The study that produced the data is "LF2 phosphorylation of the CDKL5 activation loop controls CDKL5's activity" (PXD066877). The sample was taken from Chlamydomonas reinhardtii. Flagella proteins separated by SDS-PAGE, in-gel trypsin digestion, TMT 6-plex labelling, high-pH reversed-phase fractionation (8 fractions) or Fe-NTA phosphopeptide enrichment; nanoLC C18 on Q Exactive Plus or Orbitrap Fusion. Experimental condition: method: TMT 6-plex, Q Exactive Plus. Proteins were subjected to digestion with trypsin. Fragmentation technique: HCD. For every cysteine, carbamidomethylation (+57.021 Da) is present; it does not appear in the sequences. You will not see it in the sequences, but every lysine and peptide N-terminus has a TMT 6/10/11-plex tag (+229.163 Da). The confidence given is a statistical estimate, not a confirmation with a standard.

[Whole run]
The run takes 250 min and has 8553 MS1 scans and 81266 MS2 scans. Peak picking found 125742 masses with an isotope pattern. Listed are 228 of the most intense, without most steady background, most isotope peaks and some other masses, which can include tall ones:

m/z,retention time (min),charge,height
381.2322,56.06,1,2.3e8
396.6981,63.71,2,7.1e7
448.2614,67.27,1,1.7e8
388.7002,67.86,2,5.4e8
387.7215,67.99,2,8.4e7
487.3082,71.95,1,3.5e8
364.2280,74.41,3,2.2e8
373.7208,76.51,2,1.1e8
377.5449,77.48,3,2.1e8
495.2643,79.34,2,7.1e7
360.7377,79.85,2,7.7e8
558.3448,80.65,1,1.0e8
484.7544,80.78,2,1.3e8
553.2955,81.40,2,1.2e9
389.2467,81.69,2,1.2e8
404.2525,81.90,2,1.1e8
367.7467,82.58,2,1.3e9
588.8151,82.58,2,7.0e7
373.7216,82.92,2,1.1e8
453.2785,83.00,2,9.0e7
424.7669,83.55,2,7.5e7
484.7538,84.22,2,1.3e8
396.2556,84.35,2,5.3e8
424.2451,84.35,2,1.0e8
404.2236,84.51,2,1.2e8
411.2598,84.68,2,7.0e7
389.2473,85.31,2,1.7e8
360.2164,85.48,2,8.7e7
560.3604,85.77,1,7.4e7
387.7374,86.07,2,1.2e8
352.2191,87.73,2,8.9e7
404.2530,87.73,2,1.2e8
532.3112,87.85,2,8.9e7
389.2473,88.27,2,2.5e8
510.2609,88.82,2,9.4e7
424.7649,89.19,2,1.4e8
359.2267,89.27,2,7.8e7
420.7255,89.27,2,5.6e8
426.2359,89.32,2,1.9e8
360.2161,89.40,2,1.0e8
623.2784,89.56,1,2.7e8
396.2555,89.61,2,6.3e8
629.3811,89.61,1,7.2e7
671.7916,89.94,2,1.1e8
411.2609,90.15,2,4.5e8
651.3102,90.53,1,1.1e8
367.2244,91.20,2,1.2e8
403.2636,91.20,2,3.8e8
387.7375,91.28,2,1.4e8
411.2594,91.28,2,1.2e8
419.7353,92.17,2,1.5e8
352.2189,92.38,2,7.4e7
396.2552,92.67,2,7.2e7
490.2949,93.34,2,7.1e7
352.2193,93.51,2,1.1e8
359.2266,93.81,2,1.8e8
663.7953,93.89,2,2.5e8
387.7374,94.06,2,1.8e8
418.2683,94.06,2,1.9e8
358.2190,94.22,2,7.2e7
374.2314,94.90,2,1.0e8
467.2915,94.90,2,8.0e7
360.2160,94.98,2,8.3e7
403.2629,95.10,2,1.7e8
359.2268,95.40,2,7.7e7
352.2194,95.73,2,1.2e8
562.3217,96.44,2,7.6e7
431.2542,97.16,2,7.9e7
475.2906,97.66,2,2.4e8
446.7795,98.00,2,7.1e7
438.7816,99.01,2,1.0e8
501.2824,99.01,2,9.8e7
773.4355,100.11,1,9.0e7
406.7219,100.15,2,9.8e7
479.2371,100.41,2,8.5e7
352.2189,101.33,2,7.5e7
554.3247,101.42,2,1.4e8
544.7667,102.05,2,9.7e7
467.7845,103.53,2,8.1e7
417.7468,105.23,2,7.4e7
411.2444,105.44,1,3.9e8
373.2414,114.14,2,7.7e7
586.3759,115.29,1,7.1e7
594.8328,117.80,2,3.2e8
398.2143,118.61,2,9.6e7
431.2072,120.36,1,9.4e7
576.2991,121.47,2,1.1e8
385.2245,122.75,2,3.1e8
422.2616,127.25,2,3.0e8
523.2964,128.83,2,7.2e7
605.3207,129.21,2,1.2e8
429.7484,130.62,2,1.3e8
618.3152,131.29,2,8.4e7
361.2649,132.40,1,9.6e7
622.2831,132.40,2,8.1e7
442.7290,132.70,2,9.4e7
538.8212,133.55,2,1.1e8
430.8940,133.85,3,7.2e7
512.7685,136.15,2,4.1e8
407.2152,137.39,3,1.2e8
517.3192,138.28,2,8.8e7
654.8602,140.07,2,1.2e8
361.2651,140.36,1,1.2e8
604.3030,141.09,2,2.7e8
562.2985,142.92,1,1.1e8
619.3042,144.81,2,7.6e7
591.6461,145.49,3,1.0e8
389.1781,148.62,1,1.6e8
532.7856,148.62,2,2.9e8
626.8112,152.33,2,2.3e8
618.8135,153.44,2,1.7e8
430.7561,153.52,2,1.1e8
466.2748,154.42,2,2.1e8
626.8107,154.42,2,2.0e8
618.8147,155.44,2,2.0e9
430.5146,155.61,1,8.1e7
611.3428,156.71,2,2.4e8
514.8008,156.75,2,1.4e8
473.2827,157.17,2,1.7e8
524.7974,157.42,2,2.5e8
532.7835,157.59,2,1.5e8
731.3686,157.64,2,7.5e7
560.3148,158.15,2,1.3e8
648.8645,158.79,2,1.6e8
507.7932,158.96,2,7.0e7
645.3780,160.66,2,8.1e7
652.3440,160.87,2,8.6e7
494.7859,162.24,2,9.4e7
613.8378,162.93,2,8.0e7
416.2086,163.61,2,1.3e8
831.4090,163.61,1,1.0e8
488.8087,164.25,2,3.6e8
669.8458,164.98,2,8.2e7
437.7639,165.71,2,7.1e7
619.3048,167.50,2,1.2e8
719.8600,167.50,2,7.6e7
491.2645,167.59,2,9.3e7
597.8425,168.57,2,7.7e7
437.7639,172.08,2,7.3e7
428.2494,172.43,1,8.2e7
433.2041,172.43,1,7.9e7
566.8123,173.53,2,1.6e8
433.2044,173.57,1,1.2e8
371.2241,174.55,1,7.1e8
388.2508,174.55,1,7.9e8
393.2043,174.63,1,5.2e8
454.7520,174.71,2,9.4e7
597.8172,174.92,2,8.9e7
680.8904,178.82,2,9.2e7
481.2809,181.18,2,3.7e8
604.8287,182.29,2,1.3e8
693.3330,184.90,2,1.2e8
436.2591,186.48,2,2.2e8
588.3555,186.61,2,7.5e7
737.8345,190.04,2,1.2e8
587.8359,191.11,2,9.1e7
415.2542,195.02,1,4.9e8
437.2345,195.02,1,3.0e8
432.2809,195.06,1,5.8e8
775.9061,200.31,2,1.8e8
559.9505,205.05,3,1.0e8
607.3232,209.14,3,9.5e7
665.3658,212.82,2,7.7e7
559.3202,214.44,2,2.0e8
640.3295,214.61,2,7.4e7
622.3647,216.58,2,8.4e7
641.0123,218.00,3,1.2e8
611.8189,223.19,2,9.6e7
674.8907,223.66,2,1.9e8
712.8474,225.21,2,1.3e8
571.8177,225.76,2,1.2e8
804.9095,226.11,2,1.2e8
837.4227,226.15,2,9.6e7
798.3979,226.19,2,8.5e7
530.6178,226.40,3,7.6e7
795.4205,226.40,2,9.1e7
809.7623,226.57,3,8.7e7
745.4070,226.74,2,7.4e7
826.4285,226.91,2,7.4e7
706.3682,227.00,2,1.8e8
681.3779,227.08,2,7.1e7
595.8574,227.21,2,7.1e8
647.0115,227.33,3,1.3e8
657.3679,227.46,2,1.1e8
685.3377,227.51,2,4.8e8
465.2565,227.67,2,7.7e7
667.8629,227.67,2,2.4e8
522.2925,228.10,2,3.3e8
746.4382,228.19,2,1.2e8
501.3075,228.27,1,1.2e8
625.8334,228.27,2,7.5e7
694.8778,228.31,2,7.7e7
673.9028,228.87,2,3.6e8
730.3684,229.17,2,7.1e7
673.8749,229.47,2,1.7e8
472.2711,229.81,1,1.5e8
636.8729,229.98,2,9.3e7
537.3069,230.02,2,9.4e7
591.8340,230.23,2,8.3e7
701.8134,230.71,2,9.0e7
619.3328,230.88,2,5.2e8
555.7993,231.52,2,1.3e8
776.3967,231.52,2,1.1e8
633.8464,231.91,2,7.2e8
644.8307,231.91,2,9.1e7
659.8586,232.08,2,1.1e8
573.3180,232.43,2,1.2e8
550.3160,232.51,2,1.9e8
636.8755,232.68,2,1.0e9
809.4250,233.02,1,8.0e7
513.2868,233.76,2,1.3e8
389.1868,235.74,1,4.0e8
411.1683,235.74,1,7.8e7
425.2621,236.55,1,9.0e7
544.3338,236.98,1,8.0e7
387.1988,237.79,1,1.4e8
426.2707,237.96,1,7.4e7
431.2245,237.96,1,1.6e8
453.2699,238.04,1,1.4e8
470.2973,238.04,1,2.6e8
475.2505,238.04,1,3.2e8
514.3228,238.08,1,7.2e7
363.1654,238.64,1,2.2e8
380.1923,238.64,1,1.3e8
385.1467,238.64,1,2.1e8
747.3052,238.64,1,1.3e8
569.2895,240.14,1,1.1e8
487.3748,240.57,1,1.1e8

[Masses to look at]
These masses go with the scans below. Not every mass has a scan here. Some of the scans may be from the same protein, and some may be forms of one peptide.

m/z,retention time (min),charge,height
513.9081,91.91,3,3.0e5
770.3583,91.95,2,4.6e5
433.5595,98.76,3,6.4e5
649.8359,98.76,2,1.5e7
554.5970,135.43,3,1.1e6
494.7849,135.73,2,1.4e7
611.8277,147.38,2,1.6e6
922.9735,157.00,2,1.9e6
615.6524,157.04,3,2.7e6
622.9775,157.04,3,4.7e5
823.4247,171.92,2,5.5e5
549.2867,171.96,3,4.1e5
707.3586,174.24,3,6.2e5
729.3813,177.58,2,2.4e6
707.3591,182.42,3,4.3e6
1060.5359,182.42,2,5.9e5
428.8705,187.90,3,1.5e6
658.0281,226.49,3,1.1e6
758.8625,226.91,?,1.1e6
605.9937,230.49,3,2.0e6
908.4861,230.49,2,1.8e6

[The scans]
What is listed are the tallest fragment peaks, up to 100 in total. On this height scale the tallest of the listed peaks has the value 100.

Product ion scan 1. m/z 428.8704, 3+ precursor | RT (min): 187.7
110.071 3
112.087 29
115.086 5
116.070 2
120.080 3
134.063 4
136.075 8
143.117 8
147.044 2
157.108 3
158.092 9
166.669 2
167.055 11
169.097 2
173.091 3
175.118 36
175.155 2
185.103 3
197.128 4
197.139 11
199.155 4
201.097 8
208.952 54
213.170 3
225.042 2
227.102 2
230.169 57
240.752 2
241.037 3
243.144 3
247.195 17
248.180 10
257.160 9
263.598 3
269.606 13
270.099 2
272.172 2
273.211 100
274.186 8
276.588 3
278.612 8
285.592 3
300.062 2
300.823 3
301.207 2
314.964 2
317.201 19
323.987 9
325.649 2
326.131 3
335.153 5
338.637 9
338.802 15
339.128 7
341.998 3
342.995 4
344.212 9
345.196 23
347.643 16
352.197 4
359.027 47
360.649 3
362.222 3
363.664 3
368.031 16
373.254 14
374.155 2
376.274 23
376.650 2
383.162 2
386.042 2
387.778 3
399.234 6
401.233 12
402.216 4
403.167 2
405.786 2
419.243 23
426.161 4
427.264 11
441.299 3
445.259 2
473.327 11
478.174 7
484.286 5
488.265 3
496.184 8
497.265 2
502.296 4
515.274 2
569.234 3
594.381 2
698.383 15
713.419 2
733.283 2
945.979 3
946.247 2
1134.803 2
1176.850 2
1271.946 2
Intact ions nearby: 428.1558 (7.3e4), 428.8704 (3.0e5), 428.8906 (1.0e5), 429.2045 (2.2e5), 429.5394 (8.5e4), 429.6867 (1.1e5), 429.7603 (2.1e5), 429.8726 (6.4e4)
Proposed sequence: unknown

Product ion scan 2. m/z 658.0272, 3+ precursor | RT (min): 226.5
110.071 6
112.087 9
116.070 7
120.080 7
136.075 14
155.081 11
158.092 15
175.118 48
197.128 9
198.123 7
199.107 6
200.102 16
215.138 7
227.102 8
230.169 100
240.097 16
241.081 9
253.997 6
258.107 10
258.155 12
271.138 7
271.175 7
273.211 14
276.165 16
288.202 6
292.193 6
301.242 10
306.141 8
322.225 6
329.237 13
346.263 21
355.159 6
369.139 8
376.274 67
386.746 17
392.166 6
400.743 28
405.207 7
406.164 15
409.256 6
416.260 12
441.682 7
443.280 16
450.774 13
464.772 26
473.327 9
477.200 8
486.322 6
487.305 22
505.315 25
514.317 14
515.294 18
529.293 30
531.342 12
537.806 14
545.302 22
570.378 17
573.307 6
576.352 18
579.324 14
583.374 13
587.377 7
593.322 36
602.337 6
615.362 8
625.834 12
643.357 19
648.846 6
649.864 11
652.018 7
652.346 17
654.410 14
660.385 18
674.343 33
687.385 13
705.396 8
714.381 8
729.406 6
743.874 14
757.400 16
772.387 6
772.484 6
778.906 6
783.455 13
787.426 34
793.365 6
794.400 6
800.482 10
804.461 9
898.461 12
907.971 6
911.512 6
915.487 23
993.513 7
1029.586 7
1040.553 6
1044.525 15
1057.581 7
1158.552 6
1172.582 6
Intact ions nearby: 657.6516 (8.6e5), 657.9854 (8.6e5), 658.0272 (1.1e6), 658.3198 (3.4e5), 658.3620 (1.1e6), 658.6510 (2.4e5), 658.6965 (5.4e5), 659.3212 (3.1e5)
Proposed sequence: RLTAEQEQLEEQLR, very high, 99%
Interpreted peaks:
112.087 imm. R-NH3
158.092 y1-NH3
175.118 y1
230.169 whole tag
271.175 y2-NH3
288.202 y2
292.193 b3-NH3++
400.743 b5++
416.260 y3
464.772 b6++
529.293 b7++
545.302 y4
583.374 b3-NH3
593.322 b8++
649.864 b9++
652.018 precursor-H2O+++
652.346 precursor-NH3+++
654.410 b4-NH3
674.343 y5
714.381 b10++
772.484 a5
778.906 b11++
783.455 b5-NH3
787.426 y6
800.482 b5
898.461 y7-NH3
911.512 b6-NH3
915.487 y7
1029.586 a7
1040.553 b7-NH3
1044.525 y8
1057.581 b7
1172.582 y9

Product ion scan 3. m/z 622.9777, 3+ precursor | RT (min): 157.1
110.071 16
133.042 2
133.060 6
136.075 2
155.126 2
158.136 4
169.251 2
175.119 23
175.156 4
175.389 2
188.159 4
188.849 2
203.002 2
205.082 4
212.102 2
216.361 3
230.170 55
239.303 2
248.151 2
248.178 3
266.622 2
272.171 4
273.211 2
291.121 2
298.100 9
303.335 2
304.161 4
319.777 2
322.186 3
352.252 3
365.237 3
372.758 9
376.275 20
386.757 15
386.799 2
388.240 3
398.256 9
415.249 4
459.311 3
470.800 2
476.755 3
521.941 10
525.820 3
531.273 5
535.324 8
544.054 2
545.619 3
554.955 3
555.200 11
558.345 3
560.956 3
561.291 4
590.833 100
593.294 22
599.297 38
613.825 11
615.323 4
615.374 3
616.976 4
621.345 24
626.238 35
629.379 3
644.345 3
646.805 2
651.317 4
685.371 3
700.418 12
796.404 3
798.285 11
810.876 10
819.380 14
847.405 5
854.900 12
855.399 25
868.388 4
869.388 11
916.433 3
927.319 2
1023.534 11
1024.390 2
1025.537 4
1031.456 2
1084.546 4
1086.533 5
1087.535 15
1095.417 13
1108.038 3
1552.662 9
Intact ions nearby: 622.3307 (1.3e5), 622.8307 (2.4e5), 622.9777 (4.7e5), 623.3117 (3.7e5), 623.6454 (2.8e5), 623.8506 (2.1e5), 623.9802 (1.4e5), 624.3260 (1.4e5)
Proposed sequence: GQKPAEGDGAAEADA and a sodium ion in place of a proton (+21.982 Da), position not fixed by the fragments, high, 90%
Interpreted peaks:
205.082 y2
230.170 whole tag
386.757 b3++
415.249 b2
470.800 b5++
535.324 b6++
616.976 precursor-H2O+++
621.345 b8++
626.238 y7
685.371 b10++
796.404 b12++
798.285 y9
927.319 y10
1095.417 y12

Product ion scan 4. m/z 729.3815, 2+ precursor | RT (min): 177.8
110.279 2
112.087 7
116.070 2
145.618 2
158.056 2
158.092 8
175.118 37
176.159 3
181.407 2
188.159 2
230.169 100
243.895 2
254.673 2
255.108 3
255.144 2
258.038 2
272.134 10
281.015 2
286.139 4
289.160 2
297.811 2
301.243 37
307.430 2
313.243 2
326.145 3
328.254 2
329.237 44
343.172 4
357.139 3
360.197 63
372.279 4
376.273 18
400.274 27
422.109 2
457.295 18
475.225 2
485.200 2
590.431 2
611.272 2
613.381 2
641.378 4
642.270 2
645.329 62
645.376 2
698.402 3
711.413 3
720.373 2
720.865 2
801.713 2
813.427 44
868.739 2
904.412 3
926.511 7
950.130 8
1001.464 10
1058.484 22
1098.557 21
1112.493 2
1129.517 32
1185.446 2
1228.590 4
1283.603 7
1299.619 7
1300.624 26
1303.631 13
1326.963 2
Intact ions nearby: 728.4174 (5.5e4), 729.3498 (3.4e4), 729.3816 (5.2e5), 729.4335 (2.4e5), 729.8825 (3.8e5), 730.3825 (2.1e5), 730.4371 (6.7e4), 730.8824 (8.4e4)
Proposed sequence: VAGPSGDLGDANR, very high, 99%
Interpreted peaks:
112.087 imm. R-NH3
158.092 y1-NH3
175.118 y1
230.169 whole tag
272.134 y2-NH3
286.139 internal-GDL
289.160 y2
301.243 a1
329.237 b1
343.172 y3-NH3
357.139 internal-PSGD
360.197 y3
372.279 a2
400.274 b2
457.295 b3
475.225 y4
613.381 a5
641.378 b5
645.329 y6
698.402 b6
720.373 precursor-H2O++
720.865 precursor-NH3++
813.427 b7
904.412 y9
926.511 b8
1001.464 y10
1058.484 y11
1098.557 b10
1112.493 y12-NH3
1129.517 y12

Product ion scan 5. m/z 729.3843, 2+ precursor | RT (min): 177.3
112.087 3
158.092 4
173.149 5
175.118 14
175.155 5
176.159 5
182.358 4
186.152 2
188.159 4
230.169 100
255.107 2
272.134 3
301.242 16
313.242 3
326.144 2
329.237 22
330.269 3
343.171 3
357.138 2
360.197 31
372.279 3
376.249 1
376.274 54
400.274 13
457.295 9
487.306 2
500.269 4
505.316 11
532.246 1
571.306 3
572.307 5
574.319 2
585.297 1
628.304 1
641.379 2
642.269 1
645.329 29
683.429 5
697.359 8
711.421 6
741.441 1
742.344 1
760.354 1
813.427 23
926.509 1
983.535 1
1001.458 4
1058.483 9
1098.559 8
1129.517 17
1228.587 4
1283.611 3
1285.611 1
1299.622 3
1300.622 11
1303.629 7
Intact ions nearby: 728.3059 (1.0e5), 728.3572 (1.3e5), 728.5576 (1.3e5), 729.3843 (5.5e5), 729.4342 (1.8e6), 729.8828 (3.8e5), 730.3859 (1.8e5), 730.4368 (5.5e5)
The same precursor as scan 4. The peaks in common include that scan's b8, b10, y1, y3, y6, y10, y11 and y12.
Proposed sequence: VAGPSGDLGDANR, very high, 99%
Interpreted peaks:
112.087 imm. R-NH3
158.092 y1-NH3
175.118 y1
230.169 whole tag
272.134 y2-NH3
301.242 a1
329.237 b1
343.171 y3-NH3
357.138 internal-PSGD
360.197 y3
372.279 a2
400.274 b2
457.295 b3
532.246 y5
628.304 y6-NH3
641.379 b5
645.329 y6
742.344 y7-H2O
760.354 y7
813.427 b7
926.509 b8
983.535 b9
1001.458 y10
1058.483 y11
1098.559 b10
1129.517 y12

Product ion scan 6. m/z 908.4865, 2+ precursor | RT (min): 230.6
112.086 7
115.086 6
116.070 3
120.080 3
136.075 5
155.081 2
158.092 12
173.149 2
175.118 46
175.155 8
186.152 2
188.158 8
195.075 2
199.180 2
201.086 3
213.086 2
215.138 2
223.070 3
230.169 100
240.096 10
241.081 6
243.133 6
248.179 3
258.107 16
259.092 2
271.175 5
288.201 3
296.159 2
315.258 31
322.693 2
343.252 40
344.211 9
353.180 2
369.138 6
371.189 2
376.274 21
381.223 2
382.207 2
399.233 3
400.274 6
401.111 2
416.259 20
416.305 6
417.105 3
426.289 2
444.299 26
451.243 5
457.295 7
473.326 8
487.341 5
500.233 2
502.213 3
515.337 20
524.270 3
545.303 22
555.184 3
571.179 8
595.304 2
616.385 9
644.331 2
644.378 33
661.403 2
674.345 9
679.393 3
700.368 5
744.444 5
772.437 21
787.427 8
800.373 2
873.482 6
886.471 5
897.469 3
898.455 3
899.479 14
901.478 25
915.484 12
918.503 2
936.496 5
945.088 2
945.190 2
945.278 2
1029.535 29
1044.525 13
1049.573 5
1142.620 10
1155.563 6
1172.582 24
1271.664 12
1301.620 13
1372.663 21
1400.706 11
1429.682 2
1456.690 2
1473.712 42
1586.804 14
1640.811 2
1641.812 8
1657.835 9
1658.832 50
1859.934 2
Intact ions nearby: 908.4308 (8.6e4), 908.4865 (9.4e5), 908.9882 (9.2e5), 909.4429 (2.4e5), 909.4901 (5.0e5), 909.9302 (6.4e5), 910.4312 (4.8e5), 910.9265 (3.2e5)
Relative to scan 2, the neutral mass is about 156.10 Da lighter. Recurring here: that scan's y2, y3, y4, y5, y6, y7, y8 and y9. Shifted by that mass: that scan's b5 to 644.378 (b4 here), b7 to 901.478 (b6 here).
Proposed sequence: LTAEQEQLEEQLR, very high, 99%
Interpreted peaks:
112.086 imm. R-NH3
158.092 y1-NH3
175.118 y1
201.086 internal-AE
215.138 internal-LE-CO
230.169 whole tag
240.096 internal-EQ-H2O
241.081 internal-EE-H2O
243.133 internal-LE
258.107 internal-EQ
259.092 internal-EE
271.175 y2-NH3
288.201 y2
315.258 a1
343.252 b1
353.180 internal-EQL-H2O
371.189 internal-EQL
399.233 y3-NH3
416.259 y3
416.305 a2
426.289 b2-H2O
444.299 b2
487.341 a3
500.233 internal-EQLE
515.337 b3
545.303 y4
616.385 a4
644.378 b4
674.345 y5
744.444 a5
772.437 b5
787.427 y6
873.482 a6
897.469 y7-H2O
898.455 y7-NH3
899.479 precursor-H2O++
901.478 b6
915.484 y7
1029.535 b7
1044.525 y8
1142.620 b8
1155.563 y9-NH3
1172.582 y9
1271.664 b9
1301.620 y10
1372.663 y11
1400.706 b10
1456.690 y12-NH3
1473.712 y12

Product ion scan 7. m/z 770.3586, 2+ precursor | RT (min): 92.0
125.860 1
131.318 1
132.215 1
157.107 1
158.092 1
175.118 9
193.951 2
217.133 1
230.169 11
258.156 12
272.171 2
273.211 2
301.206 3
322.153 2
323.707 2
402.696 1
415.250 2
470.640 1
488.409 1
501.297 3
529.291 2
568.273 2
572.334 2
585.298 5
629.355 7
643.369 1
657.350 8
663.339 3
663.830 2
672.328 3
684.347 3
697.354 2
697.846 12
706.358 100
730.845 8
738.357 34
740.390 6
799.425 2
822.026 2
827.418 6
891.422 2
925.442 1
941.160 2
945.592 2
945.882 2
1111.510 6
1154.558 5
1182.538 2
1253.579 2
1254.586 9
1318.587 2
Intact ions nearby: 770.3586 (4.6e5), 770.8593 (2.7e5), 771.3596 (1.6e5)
Proposed sequence: ANNQM[+15.9949]SPTEM[+15.9949]R, high, 90%
Interpreted peaks:
157.107 y1-H2O
158.092 y1-NH3
175.118 y1
230.169 whole tag
258.156 y2-CH4SO
273.211 a1
301.206 b1
322.153 y2
415.250 b2
501.297 a3
529.291 b3
585.298 y5-CH4SO
629.355 a4
657.350 b4
672.328 y6-CH4SO
738.357 precursor-CH4SO++
740.390 b5-CH4SO
827.418 b6-CH4SO
891.422 b6
1154.558 b9-CH4SO

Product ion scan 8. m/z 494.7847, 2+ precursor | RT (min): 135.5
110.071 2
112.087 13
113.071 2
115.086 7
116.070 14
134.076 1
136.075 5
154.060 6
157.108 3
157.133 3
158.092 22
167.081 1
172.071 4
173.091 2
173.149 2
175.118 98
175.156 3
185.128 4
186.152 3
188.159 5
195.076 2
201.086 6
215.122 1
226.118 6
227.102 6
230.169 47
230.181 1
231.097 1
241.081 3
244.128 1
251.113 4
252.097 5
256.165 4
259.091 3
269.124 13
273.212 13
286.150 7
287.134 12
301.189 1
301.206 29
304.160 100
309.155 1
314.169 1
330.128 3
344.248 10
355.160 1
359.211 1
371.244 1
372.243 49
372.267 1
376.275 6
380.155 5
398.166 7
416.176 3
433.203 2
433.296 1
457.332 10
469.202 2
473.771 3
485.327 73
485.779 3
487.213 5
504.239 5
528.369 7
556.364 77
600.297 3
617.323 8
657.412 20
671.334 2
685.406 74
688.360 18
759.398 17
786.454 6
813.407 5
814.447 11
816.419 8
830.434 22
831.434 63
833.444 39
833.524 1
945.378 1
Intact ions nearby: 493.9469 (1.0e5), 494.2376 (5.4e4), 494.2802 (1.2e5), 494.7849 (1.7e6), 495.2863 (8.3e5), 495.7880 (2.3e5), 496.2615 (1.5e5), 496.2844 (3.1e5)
Proposed sequence: AALAEER, very high, 99%
Interpreted peaks:
112.087 imm. R-NH3
157.108 y1-H2O
157.133 internal-AL-CO
158.092 y1-NH3
173.091 internal-AE-CO
175.118 y1
185.128 internal-AL
201.086 internal-AE
230.169 whole tag
231.097 internal-EE-CO
241.081 internal-EE-H2O
256.165 internal-ALA
259.091 internal-EE
273.212 a1
286.150 y2-H2O
287.134 y2-NH3
301.206 b1
304.160 y2
314.169 internal-LAE
330.128 internal-AEE
344.248 a2
372.243 b2
416.176 y3-NH3
433.203 y3
457.332 a3
485.327 b3
485.779 precursor-H2O++
487.213 y4-NH3
504.239 y4
528.369 a4
556.364 b4
600.297 y5-NH3
617.323 y5
657.412 a5
671.334 y6-NH3
685.406 b5
688.360 y6
786.454 a6
814.447 b6

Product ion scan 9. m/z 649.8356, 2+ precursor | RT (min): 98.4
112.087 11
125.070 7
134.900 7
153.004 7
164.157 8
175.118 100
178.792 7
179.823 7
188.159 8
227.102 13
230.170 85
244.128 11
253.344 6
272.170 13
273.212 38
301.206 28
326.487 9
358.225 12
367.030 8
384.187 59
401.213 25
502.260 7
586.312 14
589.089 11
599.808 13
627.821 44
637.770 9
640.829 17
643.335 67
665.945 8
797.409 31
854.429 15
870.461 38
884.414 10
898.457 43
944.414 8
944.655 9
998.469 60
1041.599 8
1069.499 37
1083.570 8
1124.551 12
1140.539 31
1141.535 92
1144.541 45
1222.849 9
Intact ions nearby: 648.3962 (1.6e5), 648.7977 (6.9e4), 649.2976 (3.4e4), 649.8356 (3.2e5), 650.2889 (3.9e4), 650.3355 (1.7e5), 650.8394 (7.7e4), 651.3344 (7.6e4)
Proposed sequence: AGGGGGGPGTPER, very high, 99%
Interpreted peaks:
112.087 imm. R-NH3
175.118 y1
227.102 internal-PE
230.170 whole tag
273.212 a1
301.206 b1
358.225 b2
384.187 y3-NH3
401.213 y3
502.260 y4
586.312 b6
640.829 precursor-H2O++
643.335 b7
797.409 b9
870.461 a10
884.414 y10
898.457 b10
998.469 y12
1124.551 b12

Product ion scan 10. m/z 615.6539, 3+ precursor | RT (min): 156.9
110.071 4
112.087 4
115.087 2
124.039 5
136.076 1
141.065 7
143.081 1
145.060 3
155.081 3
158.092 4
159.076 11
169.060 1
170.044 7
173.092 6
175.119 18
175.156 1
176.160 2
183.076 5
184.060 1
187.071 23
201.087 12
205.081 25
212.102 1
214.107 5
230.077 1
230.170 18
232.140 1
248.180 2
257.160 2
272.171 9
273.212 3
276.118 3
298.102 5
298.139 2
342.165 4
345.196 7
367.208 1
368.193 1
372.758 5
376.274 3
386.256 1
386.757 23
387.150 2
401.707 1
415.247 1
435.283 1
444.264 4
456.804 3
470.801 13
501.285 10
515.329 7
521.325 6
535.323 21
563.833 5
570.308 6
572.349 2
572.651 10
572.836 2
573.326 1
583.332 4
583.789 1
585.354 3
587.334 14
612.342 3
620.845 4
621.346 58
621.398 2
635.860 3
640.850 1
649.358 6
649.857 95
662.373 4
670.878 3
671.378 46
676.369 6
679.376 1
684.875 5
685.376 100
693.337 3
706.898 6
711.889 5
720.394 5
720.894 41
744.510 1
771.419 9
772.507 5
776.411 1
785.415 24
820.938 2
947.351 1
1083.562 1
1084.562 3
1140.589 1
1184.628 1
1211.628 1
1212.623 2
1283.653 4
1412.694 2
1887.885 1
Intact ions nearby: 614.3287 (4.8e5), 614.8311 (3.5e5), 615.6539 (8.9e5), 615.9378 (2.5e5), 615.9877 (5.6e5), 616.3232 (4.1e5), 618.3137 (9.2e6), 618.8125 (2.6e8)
Relative to scan 3, this peptide measures about 21.97 Da lighter. Shared peaks include that scan's b2, b3++, b5++, b6++, b8++, b10++ and y2. Shifted by that mass, divided by the ion's charge: scan 3's b12++ to 785.415.
Proposed sequence: GQKPAEGDGAAEADA, very high, 99%
Interpreted peaks:
115.087 internal-AA-CO
143.081 internal-AA
173.092 internal-AE-CO
183.076 internal-AE-H2O
187.071 y2-H2O
201.087 internal-AE
205.081 y2
230.077 internal-GDG
230.170 whole tag
276.118 y3
298.139 internal-PAE
386.757 b3++
387.150 y4-H2O
415.247 b2
435.283 b4++
470.801 b5++
535.323 b6++
563.833 b7++
612.342 b8-H2O++
621.346 b8++
640.850 b9-H2O++
649.857 b9++
676.369 b10-H2O++
685.376 b10++
711.889 b11-H2O++
720.894 b11++
744.510 a3
772.507 b3
776.411 b12-H2O++
785.415 b12++
820.938 b13++
1412.694 y13-H2O

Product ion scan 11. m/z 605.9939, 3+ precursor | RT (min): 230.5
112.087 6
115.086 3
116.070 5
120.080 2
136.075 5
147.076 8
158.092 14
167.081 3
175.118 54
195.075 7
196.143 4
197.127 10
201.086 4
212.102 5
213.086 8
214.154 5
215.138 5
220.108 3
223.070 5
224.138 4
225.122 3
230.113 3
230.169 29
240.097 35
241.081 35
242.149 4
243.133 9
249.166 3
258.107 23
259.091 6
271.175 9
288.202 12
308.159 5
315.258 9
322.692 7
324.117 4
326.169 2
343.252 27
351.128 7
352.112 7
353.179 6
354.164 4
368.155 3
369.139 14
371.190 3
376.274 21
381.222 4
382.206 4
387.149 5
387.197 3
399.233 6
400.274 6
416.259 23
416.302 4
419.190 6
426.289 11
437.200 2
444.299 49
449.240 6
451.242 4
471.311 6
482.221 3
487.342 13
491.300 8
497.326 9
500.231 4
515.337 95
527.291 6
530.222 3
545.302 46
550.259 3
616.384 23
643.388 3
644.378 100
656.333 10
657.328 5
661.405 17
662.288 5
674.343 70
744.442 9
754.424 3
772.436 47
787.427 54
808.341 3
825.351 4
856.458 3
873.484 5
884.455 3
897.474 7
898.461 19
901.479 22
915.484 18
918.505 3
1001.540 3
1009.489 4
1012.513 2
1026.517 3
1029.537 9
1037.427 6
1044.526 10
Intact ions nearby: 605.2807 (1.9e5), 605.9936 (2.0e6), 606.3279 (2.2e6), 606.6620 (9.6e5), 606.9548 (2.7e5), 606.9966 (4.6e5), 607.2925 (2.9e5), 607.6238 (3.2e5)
Same neutral mass as scan 6, at another charge and at about the same time. Shared peaks include that scan's y1, y2, y3, y4, y5, y6, y7 and y8.
Proposed sequence: LTAEQEQLEEQLR, very high, 99%
Interpreted peaks:
112.087 imm. R-NH3
158.092 y1-NH3
175.118 y1
201.086 internal-AE
214.154 internal-QL-CO
215.138 internal-LE-CO
225.122 internal-LE-H2O
230.113 internal-EQ-CO
230.169 whole tag
240.097 internal-EQ-H2O
241.081 internal-EE-H2O
242.149 internal-QL
243.133 internal-LE
258.107 internal-EQ
259.091 internal-EE
271.175 y2-NH3
288.202 y2
315.258 a1
343.252 b1
353.179 internal-EQL-H2O
369.139 internal-EQE-H2O
371.190 internal-EQL
387.149 internal-EQE
399.233 y3-NH3
416.259 y3
416.302 a2
426.289 b2-H2O
444.299 b2
449.240 y7-H2O++
487.342 a3
497.326 b3-H2O
500.231 internal-EQLE
515.337 b3
527.291 y4-H2O
545.302 y4
616.384 a4
644.378 b4
656.333 y5-H2O
674.343 y5
744.442 a5
754.424 b5-H2O
772.436 b5
787.427 y6
873.484 a6
884.455 b6-NH3
897.474 y7-H2O
898.461 y7-NH3
901.479 b6
915.484 y7
1001.540 a7
1012.513 b7-NH3
1026.517 y8-H2O
1029.537 b7
1044.526 y8

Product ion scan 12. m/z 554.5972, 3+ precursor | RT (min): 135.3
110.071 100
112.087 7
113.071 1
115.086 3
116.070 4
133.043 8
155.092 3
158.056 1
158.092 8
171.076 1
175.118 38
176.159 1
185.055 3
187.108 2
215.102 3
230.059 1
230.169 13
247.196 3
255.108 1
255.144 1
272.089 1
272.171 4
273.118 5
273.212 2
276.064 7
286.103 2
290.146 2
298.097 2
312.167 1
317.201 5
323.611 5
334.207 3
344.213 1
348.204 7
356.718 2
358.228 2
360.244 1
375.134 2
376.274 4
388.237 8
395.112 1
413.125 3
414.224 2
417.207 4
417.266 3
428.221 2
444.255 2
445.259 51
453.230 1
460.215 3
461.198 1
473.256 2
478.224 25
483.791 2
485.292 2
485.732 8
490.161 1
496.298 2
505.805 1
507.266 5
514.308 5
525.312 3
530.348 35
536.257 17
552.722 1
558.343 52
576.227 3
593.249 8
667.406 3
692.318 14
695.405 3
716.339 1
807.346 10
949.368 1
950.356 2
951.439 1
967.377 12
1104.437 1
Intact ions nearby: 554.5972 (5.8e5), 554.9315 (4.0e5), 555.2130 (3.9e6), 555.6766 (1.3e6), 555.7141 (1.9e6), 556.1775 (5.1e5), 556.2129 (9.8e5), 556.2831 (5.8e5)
Proposed sequence: SAGLHCDVDSTDR, very high, 99%
Interpreted peaks:
110.071 imm. H
112.087 imm. R-NH3
133.043 imm. C(cam)
158.092 y1-NH3
175.118 y1
187.108 internal-DV-CO
215.102 internal-DV
230.169 whole tag
273.118 y2-NH3
276.064 internal-CD
290.146 y2
298.097 internal-HC
317.201 b1
348.204 b5++
360.244 a2
375.134 internal-CDV
388.237 b2
413.125 internal-HCD
417.266 a3
428.221 b6++
445.259 b3
460.215 y4-H2O
461.198 y4-NH3
478.224 y4
485.732 b7++
490.161 internal-CDVD
530.348 a4
552.722 y9++
558.343 b4
576.227 y5-NH3
593.249 y5
667.406 a5
692.318 y6
695.405 b5
807.346 y7
949.368 y8-H2O
950.356 y8-NH3
967.377 y8
1104.437 y9

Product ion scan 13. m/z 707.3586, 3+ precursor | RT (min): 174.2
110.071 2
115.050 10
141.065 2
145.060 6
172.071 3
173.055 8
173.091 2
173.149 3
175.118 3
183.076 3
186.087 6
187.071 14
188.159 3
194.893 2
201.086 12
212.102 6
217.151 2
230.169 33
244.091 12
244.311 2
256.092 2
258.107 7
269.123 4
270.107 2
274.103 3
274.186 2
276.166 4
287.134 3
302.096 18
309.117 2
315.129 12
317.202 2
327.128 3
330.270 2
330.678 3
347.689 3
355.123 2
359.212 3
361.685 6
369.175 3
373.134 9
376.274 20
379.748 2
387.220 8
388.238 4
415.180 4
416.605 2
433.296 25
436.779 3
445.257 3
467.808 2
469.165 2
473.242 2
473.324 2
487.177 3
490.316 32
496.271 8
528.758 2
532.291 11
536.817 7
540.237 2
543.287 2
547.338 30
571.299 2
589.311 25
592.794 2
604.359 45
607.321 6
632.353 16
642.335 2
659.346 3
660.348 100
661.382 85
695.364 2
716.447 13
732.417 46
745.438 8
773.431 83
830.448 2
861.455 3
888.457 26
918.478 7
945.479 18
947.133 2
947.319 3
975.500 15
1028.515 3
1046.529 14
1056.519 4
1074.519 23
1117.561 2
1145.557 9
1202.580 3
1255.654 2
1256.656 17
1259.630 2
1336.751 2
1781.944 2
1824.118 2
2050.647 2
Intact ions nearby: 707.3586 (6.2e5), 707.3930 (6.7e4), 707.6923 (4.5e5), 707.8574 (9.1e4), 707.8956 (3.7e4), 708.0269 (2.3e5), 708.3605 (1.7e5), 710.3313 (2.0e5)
Proposed sequence: SAGSGALDGEAGGEAGGGGGK, very high, 99%
Interpreted peaks:
115.050 internal-GG
145.060 internal-GS
172.071 internal-GGG
173.055 internal-DG
173.091 internal-EA-CO
183.076 internal-EA-H2O
186.087 internal-AGG
187.071 internal-GE
201.086 internal-EA
217.151 y2++
230.169 whole tag
244.091 internal-GGE
258.107 internal-GEA
302.096 internal-DGE
315.129 internal-GEAG
317.202 b1
373.134 internal-DGEA
376.274 y1
388.238 b2
415.180 internal-LDGE
433.296 y2
445.257 b3
490.316 y3
532.291 b4
547.338 y4
571.299 b5-H2O
589.311 b5
604.359 y5
632.353 a6
642.335 b6-H2O
660.348 b6
661.382 y6
732.417 y7
745.438 a7
773.431 b7
861.455 y8
888.457 b8
918.478 y9
945.479 b9
975.500 y10
1046.529 y11
1056.519 b10-H2O
1074.519 b10
1117.561 a11
1145.557 b11
1202.580 b12

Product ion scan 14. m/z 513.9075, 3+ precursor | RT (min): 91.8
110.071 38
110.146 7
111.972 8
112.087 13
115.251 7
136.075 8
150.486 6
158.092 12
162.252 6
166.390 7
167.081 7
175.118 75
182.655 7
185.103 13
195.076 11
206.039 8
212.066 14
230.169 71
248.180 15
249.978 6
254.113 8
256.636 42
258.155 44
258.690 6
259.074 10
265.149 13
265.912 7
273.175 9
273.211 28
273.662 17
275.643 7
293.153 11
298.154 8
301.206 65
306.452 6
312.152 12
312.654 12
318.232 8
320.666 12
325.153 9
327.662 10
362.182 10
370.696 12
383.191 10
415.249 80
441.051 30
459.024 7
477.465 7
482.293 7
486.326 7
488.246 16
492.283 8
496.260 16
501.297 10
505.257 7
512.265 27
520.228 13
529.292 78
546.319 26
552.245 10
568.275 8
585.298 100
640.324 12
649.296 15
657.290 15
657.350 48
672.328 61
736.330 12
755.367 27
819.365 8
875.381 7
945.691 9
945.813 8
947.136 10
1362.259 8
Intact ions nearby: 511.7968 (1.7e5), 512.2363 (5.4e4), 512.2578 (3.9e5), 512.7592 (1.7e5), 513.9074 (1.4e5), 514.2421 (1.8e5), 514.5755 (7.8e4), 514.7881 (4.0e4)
Same neutral mass as scan 7, in a different charge state and at about the same time. Shared peaks include that scan's b1, b2, b3, b4 and y1.
Proposed sequence: ANNQM[+15.9949]SPTEM[+15.9949]R, very high, 99%
Interpreted peaks:
112.087 imm. R-NH3
158.092 y1-NH3
175.118 y1
230.169 whole tag
258.155 y2-CH4SO
273.211 a1
293.153 y5-CH4SO++
301.206 b1
325.153 y5++
415.249 b2
488.246 y4-CH4SO
501.297 a3
512.265 b3-NH3
529.292 b3
552.245 y4
585.298 y5-CH4SO
640.324 b4-NH3
649.296 y5
657.350 b4
672.328 y6-CH4SO
736.330 y6
819.365 y7-CH4SO

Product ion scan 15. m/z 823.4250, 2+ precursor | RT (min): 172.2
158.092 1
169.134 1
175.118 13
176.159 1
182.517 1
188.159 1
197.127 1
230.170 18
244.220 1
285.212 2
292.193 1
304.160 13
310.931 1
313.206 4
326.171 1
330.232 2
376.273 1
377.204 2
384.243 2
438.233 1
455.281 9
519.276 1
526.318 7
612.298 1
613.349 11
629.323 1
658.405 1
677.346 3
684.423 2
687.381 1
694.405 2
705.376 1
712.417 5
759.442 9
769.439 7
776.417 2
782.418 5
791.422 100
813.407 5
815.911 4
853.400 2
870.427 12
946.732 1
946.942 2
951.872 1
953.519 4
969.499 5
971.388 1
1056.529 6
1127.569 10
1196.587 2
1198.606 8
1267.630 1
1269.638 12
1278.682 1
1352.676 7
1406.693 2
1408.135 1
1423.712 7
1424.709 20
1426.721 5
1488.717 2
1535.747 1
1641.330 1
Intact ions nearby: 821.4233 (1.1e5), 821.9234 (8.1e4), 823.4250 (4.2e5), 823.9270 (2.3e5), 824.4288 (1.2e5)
Proposed sequence: M[+15.9949]AAASVGPSPVEER, very high, 99%
Interpreted peaks:
158.092 y1-NH3
175.118 y1
230.170 whole tag
304.160 y2
326.171 internal-PVE
377.204 b1
384.243 b2-CH4SO
455.281 b3-CH4SO
519.276 b3
526.318 b4-CH4SO
612.298 y5-NH3
613.349 b5-CH4SO
629.323 y5
677.346 b5
712.417 b6-CH4SO
769.439 b7-CH4SO
776.417 b6
791.422 precursor-CH4SO++
813.407 y7
853.400 y8-NH3
870.427 y8
953.519 b9-CH4SO
969.499 y9
1056.529 y10
1127.569 y11
1198.606 y12
1269.638 y13
1278.682 b12-CH4SO

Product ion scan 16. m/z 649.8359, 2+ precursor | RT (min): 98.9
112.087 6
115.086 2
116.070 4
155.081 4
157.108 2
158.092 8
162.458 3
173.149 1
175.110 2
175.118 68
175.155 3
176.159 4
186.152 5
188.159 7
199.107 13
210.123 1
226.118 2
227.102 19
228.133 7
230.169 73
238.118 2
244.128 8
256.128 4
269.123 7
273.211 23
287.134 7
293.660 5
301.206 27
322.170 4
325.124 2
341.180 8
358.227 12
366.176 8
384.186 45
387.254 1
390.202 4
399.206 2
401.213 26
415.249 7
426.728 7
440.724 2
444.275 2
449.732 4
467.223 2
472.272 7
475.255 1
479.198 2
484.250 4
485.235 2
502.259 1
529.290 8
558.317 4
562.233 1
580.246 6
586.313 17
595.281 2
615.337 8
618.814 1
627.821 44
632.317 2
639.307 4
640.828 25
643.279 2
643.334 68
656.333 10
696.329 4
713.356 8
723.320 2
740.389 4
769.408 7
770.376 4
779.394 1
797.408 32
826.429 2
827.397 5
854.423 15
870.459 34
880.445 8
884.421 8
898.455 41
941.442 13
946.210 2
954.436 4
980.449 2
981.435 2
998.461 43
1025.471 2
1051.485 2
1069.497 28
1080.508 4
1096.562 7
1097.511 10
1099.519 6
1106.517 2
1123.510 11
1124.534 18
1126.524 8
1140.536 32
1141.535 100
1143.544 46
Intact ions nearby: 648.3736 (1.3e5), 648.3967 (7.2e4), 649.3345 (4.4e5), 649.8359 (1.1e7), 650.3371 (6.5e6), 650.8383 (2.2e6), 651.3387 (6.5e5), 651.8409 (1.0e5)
Same precursor as scan 9. The peaks in common include that scan's b7, b9, b10, y1, y3, y4, y10 and y12.
Proposed sequence: AGGGGGGPGTPER, very high, 99%
Interpreted peaks:
112.087 imm. R-NH3
155.081 internal-GP
157.108 y1-H2O
158.092 y1-NH3
175.118 y1
199.107 internal-TP
227.102 internal-PE
230.169 whole tag
238.118 internal-PGT-H2O
256.128 internal-PGT
269.123 internal-GGGP
273.211 a1
287.134 y2-NH3
301.206 b1
358.227 b2
384.186 y3-NH3
387.254 a3
401.213 y3
415.249 b3
444.275 a4
472.272 b4
484.250 y4-H2O
485.235 y4-NH3
502.259 y4
529.290 b5
558.317 a6
586.313 b6
615.337 a7
639.307 y6-NH3
640.828 precursor-H2O++
643.334 b7
656.333 y6
696.329 y7-NH3
713.356 y7
740.389 b8
769.408 a9
770.376 y8
779.394 b9-H2O
797.408 b9
827.397 y9
870.459 a10
880.445 b10-H2O
884.421 y10
898.455 b10
941.442 y11
980.449 y12-H2O
981.435 y12-NH3
998.461 y12

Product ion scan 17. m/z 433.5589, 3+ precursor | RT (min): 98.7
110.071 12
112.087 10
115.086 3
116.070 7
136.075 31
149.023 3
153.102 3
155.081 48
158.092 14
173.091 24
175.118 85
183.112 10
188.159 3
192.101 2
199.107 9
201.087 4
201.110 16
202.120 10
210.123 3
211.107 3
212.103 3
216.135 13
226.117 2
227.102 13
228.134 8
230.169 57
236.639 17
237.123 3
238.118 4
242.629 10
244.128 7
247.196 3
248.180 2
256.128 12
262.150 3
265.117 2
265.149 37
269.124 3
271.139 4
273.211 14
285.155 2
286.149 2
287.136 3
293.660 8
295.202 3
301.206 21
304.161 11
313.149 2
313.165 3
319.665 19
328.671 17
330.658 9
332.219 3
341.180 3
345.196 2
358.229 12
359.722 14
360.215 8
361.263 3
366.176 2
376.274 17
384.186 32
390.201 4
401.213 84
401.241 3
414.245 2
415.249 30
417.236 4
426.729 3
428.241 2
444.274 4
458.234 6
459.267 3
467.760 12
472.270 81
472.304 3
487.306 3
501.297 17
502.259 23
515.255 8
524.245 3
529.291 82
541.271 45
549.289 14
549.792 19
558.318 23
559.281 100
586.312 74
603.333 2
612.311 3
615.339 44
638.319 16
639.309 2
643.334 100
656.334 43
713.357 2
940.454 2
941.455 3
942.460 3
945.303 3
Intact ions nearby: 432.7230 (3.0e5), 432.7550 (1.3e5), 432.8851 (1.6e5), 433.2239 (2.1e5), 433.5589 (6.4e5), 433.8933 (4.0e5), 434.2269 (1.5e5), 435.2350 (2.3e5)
Same neutral mass as scan 9, at another charge and at about the same time. The peaks in common include scan 9's b1, b2, b6, b7, y1, y3 and y4.
Proposed sequence: AGGGGGGPGTPER, very high, 99%
Interpreted peaks:
112.087 imm. R-NH3
155.081 internal-GP
158.092 y1-NH3
175.118 y1
199.107 internal-TP
201.110 y3++
212.103 internal-GGP
227.102 internal-PE
230.169 whole tag
238.118 internal-PGT-H2O
242.629 y4-H2O++
256.128 internal-PGT
269.124 internal-GGGP
271.139 y5-H2O++
273.211 a1
286.149 y2-H2O
287.136 y2-NH3
301.206 b1
304.161 y2
313.149 internal-GPGT
319.665 y6-H2O++
328.671 y6++
358.229 b2
384.186 y3-NH3
401.213 y3
415.249 b3
444.274 a4
472.270 b4
501.297 a5
502.259 y4
529.291 b5
541.271 y5-H2O
558.318 a6
559.281 y5
586.312 b6
615.339 a7
638.319 y6-H2O
639.309 y6-NH3
643.334 b7
656.334 y6
713.357 y7

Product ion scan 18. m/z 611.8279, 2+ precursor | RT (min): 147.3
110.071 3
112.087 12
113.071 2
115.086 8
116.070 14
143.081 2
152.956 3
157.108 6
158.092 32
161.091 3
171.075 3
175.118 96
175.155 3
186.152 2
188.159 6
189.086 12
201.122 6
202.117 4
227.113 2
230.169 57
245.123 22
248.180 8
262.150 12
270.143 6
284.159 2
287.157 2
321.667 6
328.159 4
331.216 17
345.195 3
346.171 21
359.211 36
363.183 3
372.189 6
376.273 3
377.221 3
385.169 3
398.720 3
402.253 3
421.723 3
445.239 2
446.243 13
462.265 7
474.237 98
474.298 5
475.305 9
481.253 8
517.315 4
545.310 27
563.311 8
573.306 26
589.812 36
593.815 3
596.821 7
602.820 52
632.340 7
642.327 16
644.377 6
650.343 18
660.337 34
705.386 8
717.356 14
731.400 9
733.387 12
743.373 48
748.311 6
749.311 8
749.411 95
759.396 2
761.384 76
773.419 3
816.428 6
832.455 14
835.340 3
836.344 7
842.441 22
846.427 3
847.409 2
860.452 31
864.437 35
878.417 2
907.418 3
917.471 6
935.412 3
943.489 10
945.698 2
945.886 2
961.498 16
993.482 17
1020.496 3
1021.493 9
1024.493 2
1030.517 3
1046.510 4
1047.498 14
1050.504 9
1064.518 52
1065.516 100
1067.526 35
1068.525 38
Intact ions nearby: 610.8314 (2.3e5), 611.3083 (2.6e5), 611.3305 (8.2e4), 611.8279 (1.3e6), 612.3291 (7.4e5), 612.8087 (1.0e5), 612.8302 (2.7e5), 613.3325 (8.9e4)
Proposed sequence: EDVSTVTSR, very high, 99%
Interpreted peaks:
112.087 imm. R-NH3
157.108 y1-H2O
158.092 y1-NH3
161.091 internal-ST-CO
171.075 internal-ST-H2O
175.118 y1
189.086 internal-ST
201.122 internal-TV
230.169 whole tag
245.123 y2-NH3
262.150 y2
331.216 a1
346.171 y3-NH3
359.211 b1
445.239 y4-NH3
446.243 a2
462.265 y4
474.237 b2
545.310 a3
563.311 y5
573.306 b3
602.820 precursor-H2O++
632.340 a4
642.327 b4-H2O
650.343 y6
660.337 b4
731.400 y7-H2O
733.387 a5
743.373 b5-H2O
749.411 y7
761.384 b5
832.455 a6
842.441 b6-H2O
846.427 y8-H2O
847.409 y8-NH3
860.452 b6
864.437 y8
943.489 b7-H2O
961.498 b7
1030.517 b8-H2O

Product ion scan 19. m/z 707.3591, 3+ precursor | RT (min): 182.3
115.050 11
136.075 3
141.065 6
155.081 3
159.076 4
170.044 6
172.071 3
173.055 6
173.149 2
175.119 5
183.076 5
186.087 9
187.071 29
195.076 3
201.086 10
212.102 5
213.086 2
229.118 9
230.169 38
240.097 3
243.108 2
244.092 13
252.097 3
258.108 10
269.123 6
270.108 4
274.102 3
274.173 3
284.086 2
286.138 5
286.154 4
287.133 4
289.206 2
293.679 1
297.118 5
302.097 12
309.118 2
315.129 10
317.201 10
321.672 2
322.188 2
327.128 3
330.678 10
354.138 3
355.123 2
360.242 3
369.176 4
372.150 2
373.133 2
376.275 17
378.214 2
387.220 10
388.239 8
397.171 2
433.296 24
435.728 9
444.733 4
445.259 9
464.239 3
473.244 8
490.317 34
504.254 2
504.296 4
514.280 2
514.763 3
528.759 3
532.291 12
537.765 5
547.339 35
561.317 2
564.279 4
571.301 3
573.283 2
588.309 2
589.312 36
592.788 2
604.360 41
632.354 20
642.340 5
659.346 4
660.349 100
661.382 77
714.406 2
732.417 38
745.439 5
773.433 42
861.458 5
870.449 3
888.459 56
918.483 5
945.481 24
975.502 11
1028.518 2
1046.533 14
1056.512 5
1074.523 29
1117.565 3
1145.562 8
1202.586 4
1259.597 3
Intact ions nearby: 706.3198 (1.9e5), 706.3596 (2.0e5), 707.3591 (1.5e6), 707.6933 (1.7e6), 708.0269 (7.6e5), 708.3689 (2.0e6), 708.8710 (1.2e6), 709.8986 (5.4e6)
The same precursor as scan 13, but 8 min later. Recurring here: scan 13's y4, y5, y6, y7, y8, y9, y10 and y11.
Proposed sequence: SAGSGALDGEAGGEAGGGGGK, very high, 99%
Interpreted peaks:
115.050 internal-GG
159.076 internal-GE-CO
172.071 internal-GGG
173.055 internal-DG
183.076 internal-EA-H2O
186.087 internal-AGG
187.071 internal-GE
201.086 internal-EA
229.118 internal-LD
230.169 whole tag
240.097 internal-GEA-H2O
243.108 internal-AGGG
244.092 internal-GGE
258.108 internal-GEA
274.173 y4++
284.086 internal-DGE-H2O
286.138 internal-LDG
289.206 a1
302.097 internal-DGE
315.129 internal-GEAG
317.201 b1
360.242 a2
373.133 internal-DGEA
376.275 y1
388.239 b2
433.296 y2
445.259 b3
490.317 y3
504.296 a4
514.280 b4-H2O
514.763 y11-H2O++
532.291 b4
547.339 y4
561.317 a5
571.301 b5-H2O
589.312 b5
604.360 y5
632.354 a6
642.340 b6-H2O
660.349 b6
661.382 y6
732.417 y7
745.439 a7
773.433 b7
861.458 y8
870.449 b8-H2O
888.459 b8
918.483 y9
945.481 b9
975.502 y10
1046.533 y11
1056.512 b10-H2O
1074.523 b10
1117.565 a11
1145.562 b11
1202.586 b12
1259.597 b13

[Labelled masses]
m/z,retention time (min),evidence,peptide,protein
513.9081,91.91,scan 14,ANNQM[+15.9949]SPTEM[+15.9949]R,Uncharacterized protein (A0A2K3CYM6)
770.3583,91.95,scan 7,ANNQM[+15.9949]SPTEM[+15.9949]R,Uncharacterized protein (A0A2K3CYM6)
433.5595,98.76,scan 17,AGGGGGGPGTPER,Uncharacterized protein (A0A2K3CYM6)
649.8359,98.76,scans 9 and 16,AGGGGGGPGTPER,Uncharacterized protein (A0A2K3CYM6)
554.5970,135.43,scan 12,SAGLHCDVDSTDR,threonine--tRNA ligase (A0A2K3DNH7)
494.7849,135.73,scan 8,AALAEER,Uncharacterized protein (A0A2K3CYM6)
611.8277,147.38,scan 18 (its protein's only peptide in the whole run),EDVSTVTSR,Uncharacterized protein (A0A2K3DTW6) (rests on one peptide)
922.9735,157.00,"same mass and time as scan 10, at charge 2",GQKPAEGDGAAEADA,threonine--tRNA ligase (A0A2K3DNH7)
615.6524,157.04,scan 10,GQKPAEGDGAAEADA,threonine--tRNA ligase (A0A2K3DNH7)
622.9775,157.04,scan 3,"GQKPAEGDGAAEADA plus a sodium ion in place of a proton (+21.982 Da), site not determined",threonine--tRNA ligase (A0A2K3DNH7)
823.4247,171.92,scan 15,M[+15.9949]AAASVGPSPVEER,threonine--tRNA ligase (A0A2K3DNH7)
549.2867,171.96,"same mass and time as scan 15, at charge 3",M[+15.9949]AAASVGPSPVEER,threonine--tRNA ligase (A0A2K3DNH7)
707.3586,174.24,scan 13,SAGSGALDGEAGGEAGGGGGK,Uncharacterized protein (A0A2K3CYM6)
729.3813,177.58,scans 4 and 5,VAGPSGDLGDANR,Uncharacterized protein (A0A2K3CYM6)
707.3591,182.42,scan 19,SAGSGALDGEAGGEAGGGGGK,Uncharacterized protein (A0A2K3CYM6)
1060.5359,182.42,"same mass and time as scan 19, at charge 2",SAGSGALDGEAGGEAGGGGGK,Uncharacterized protein (A0A2K3CYM6)
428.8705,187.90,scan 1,unlabelled,-
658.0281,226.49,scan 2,RLTAEQEQLEEQLR,Uncharacterized protein (A0A2K3CYM6)
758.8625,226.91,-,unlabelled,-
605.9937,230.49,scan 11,LTAEQEQLEEQLR,Uncharacterized protein (A0A2K3CYM6)
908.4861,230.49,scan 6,LTAEQEQLEEQLR,Uncharacterized protein (A0A2K3CYM6)

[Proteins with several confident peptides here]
- Scans 2, 4, 5, 6, 7, 8, 9, 11, 13, 14, 16, 17 and 19: 7 peptides of Uncharacterized protein (CHLRE_14g630200v5, A0A2K3CYM6). These scans cover residues 156-189, 225-238, 308-320, 352-362 and 525-531 of its 649 residues.
- Scans 3, 10, 12 and 15: 3 peptides of threonine--tRNA ligase (CHLRE_06g273300v5, A0A2K3DNH7). These scans cover residues 1-14, 605-617 and 686-700 of its 700 residues.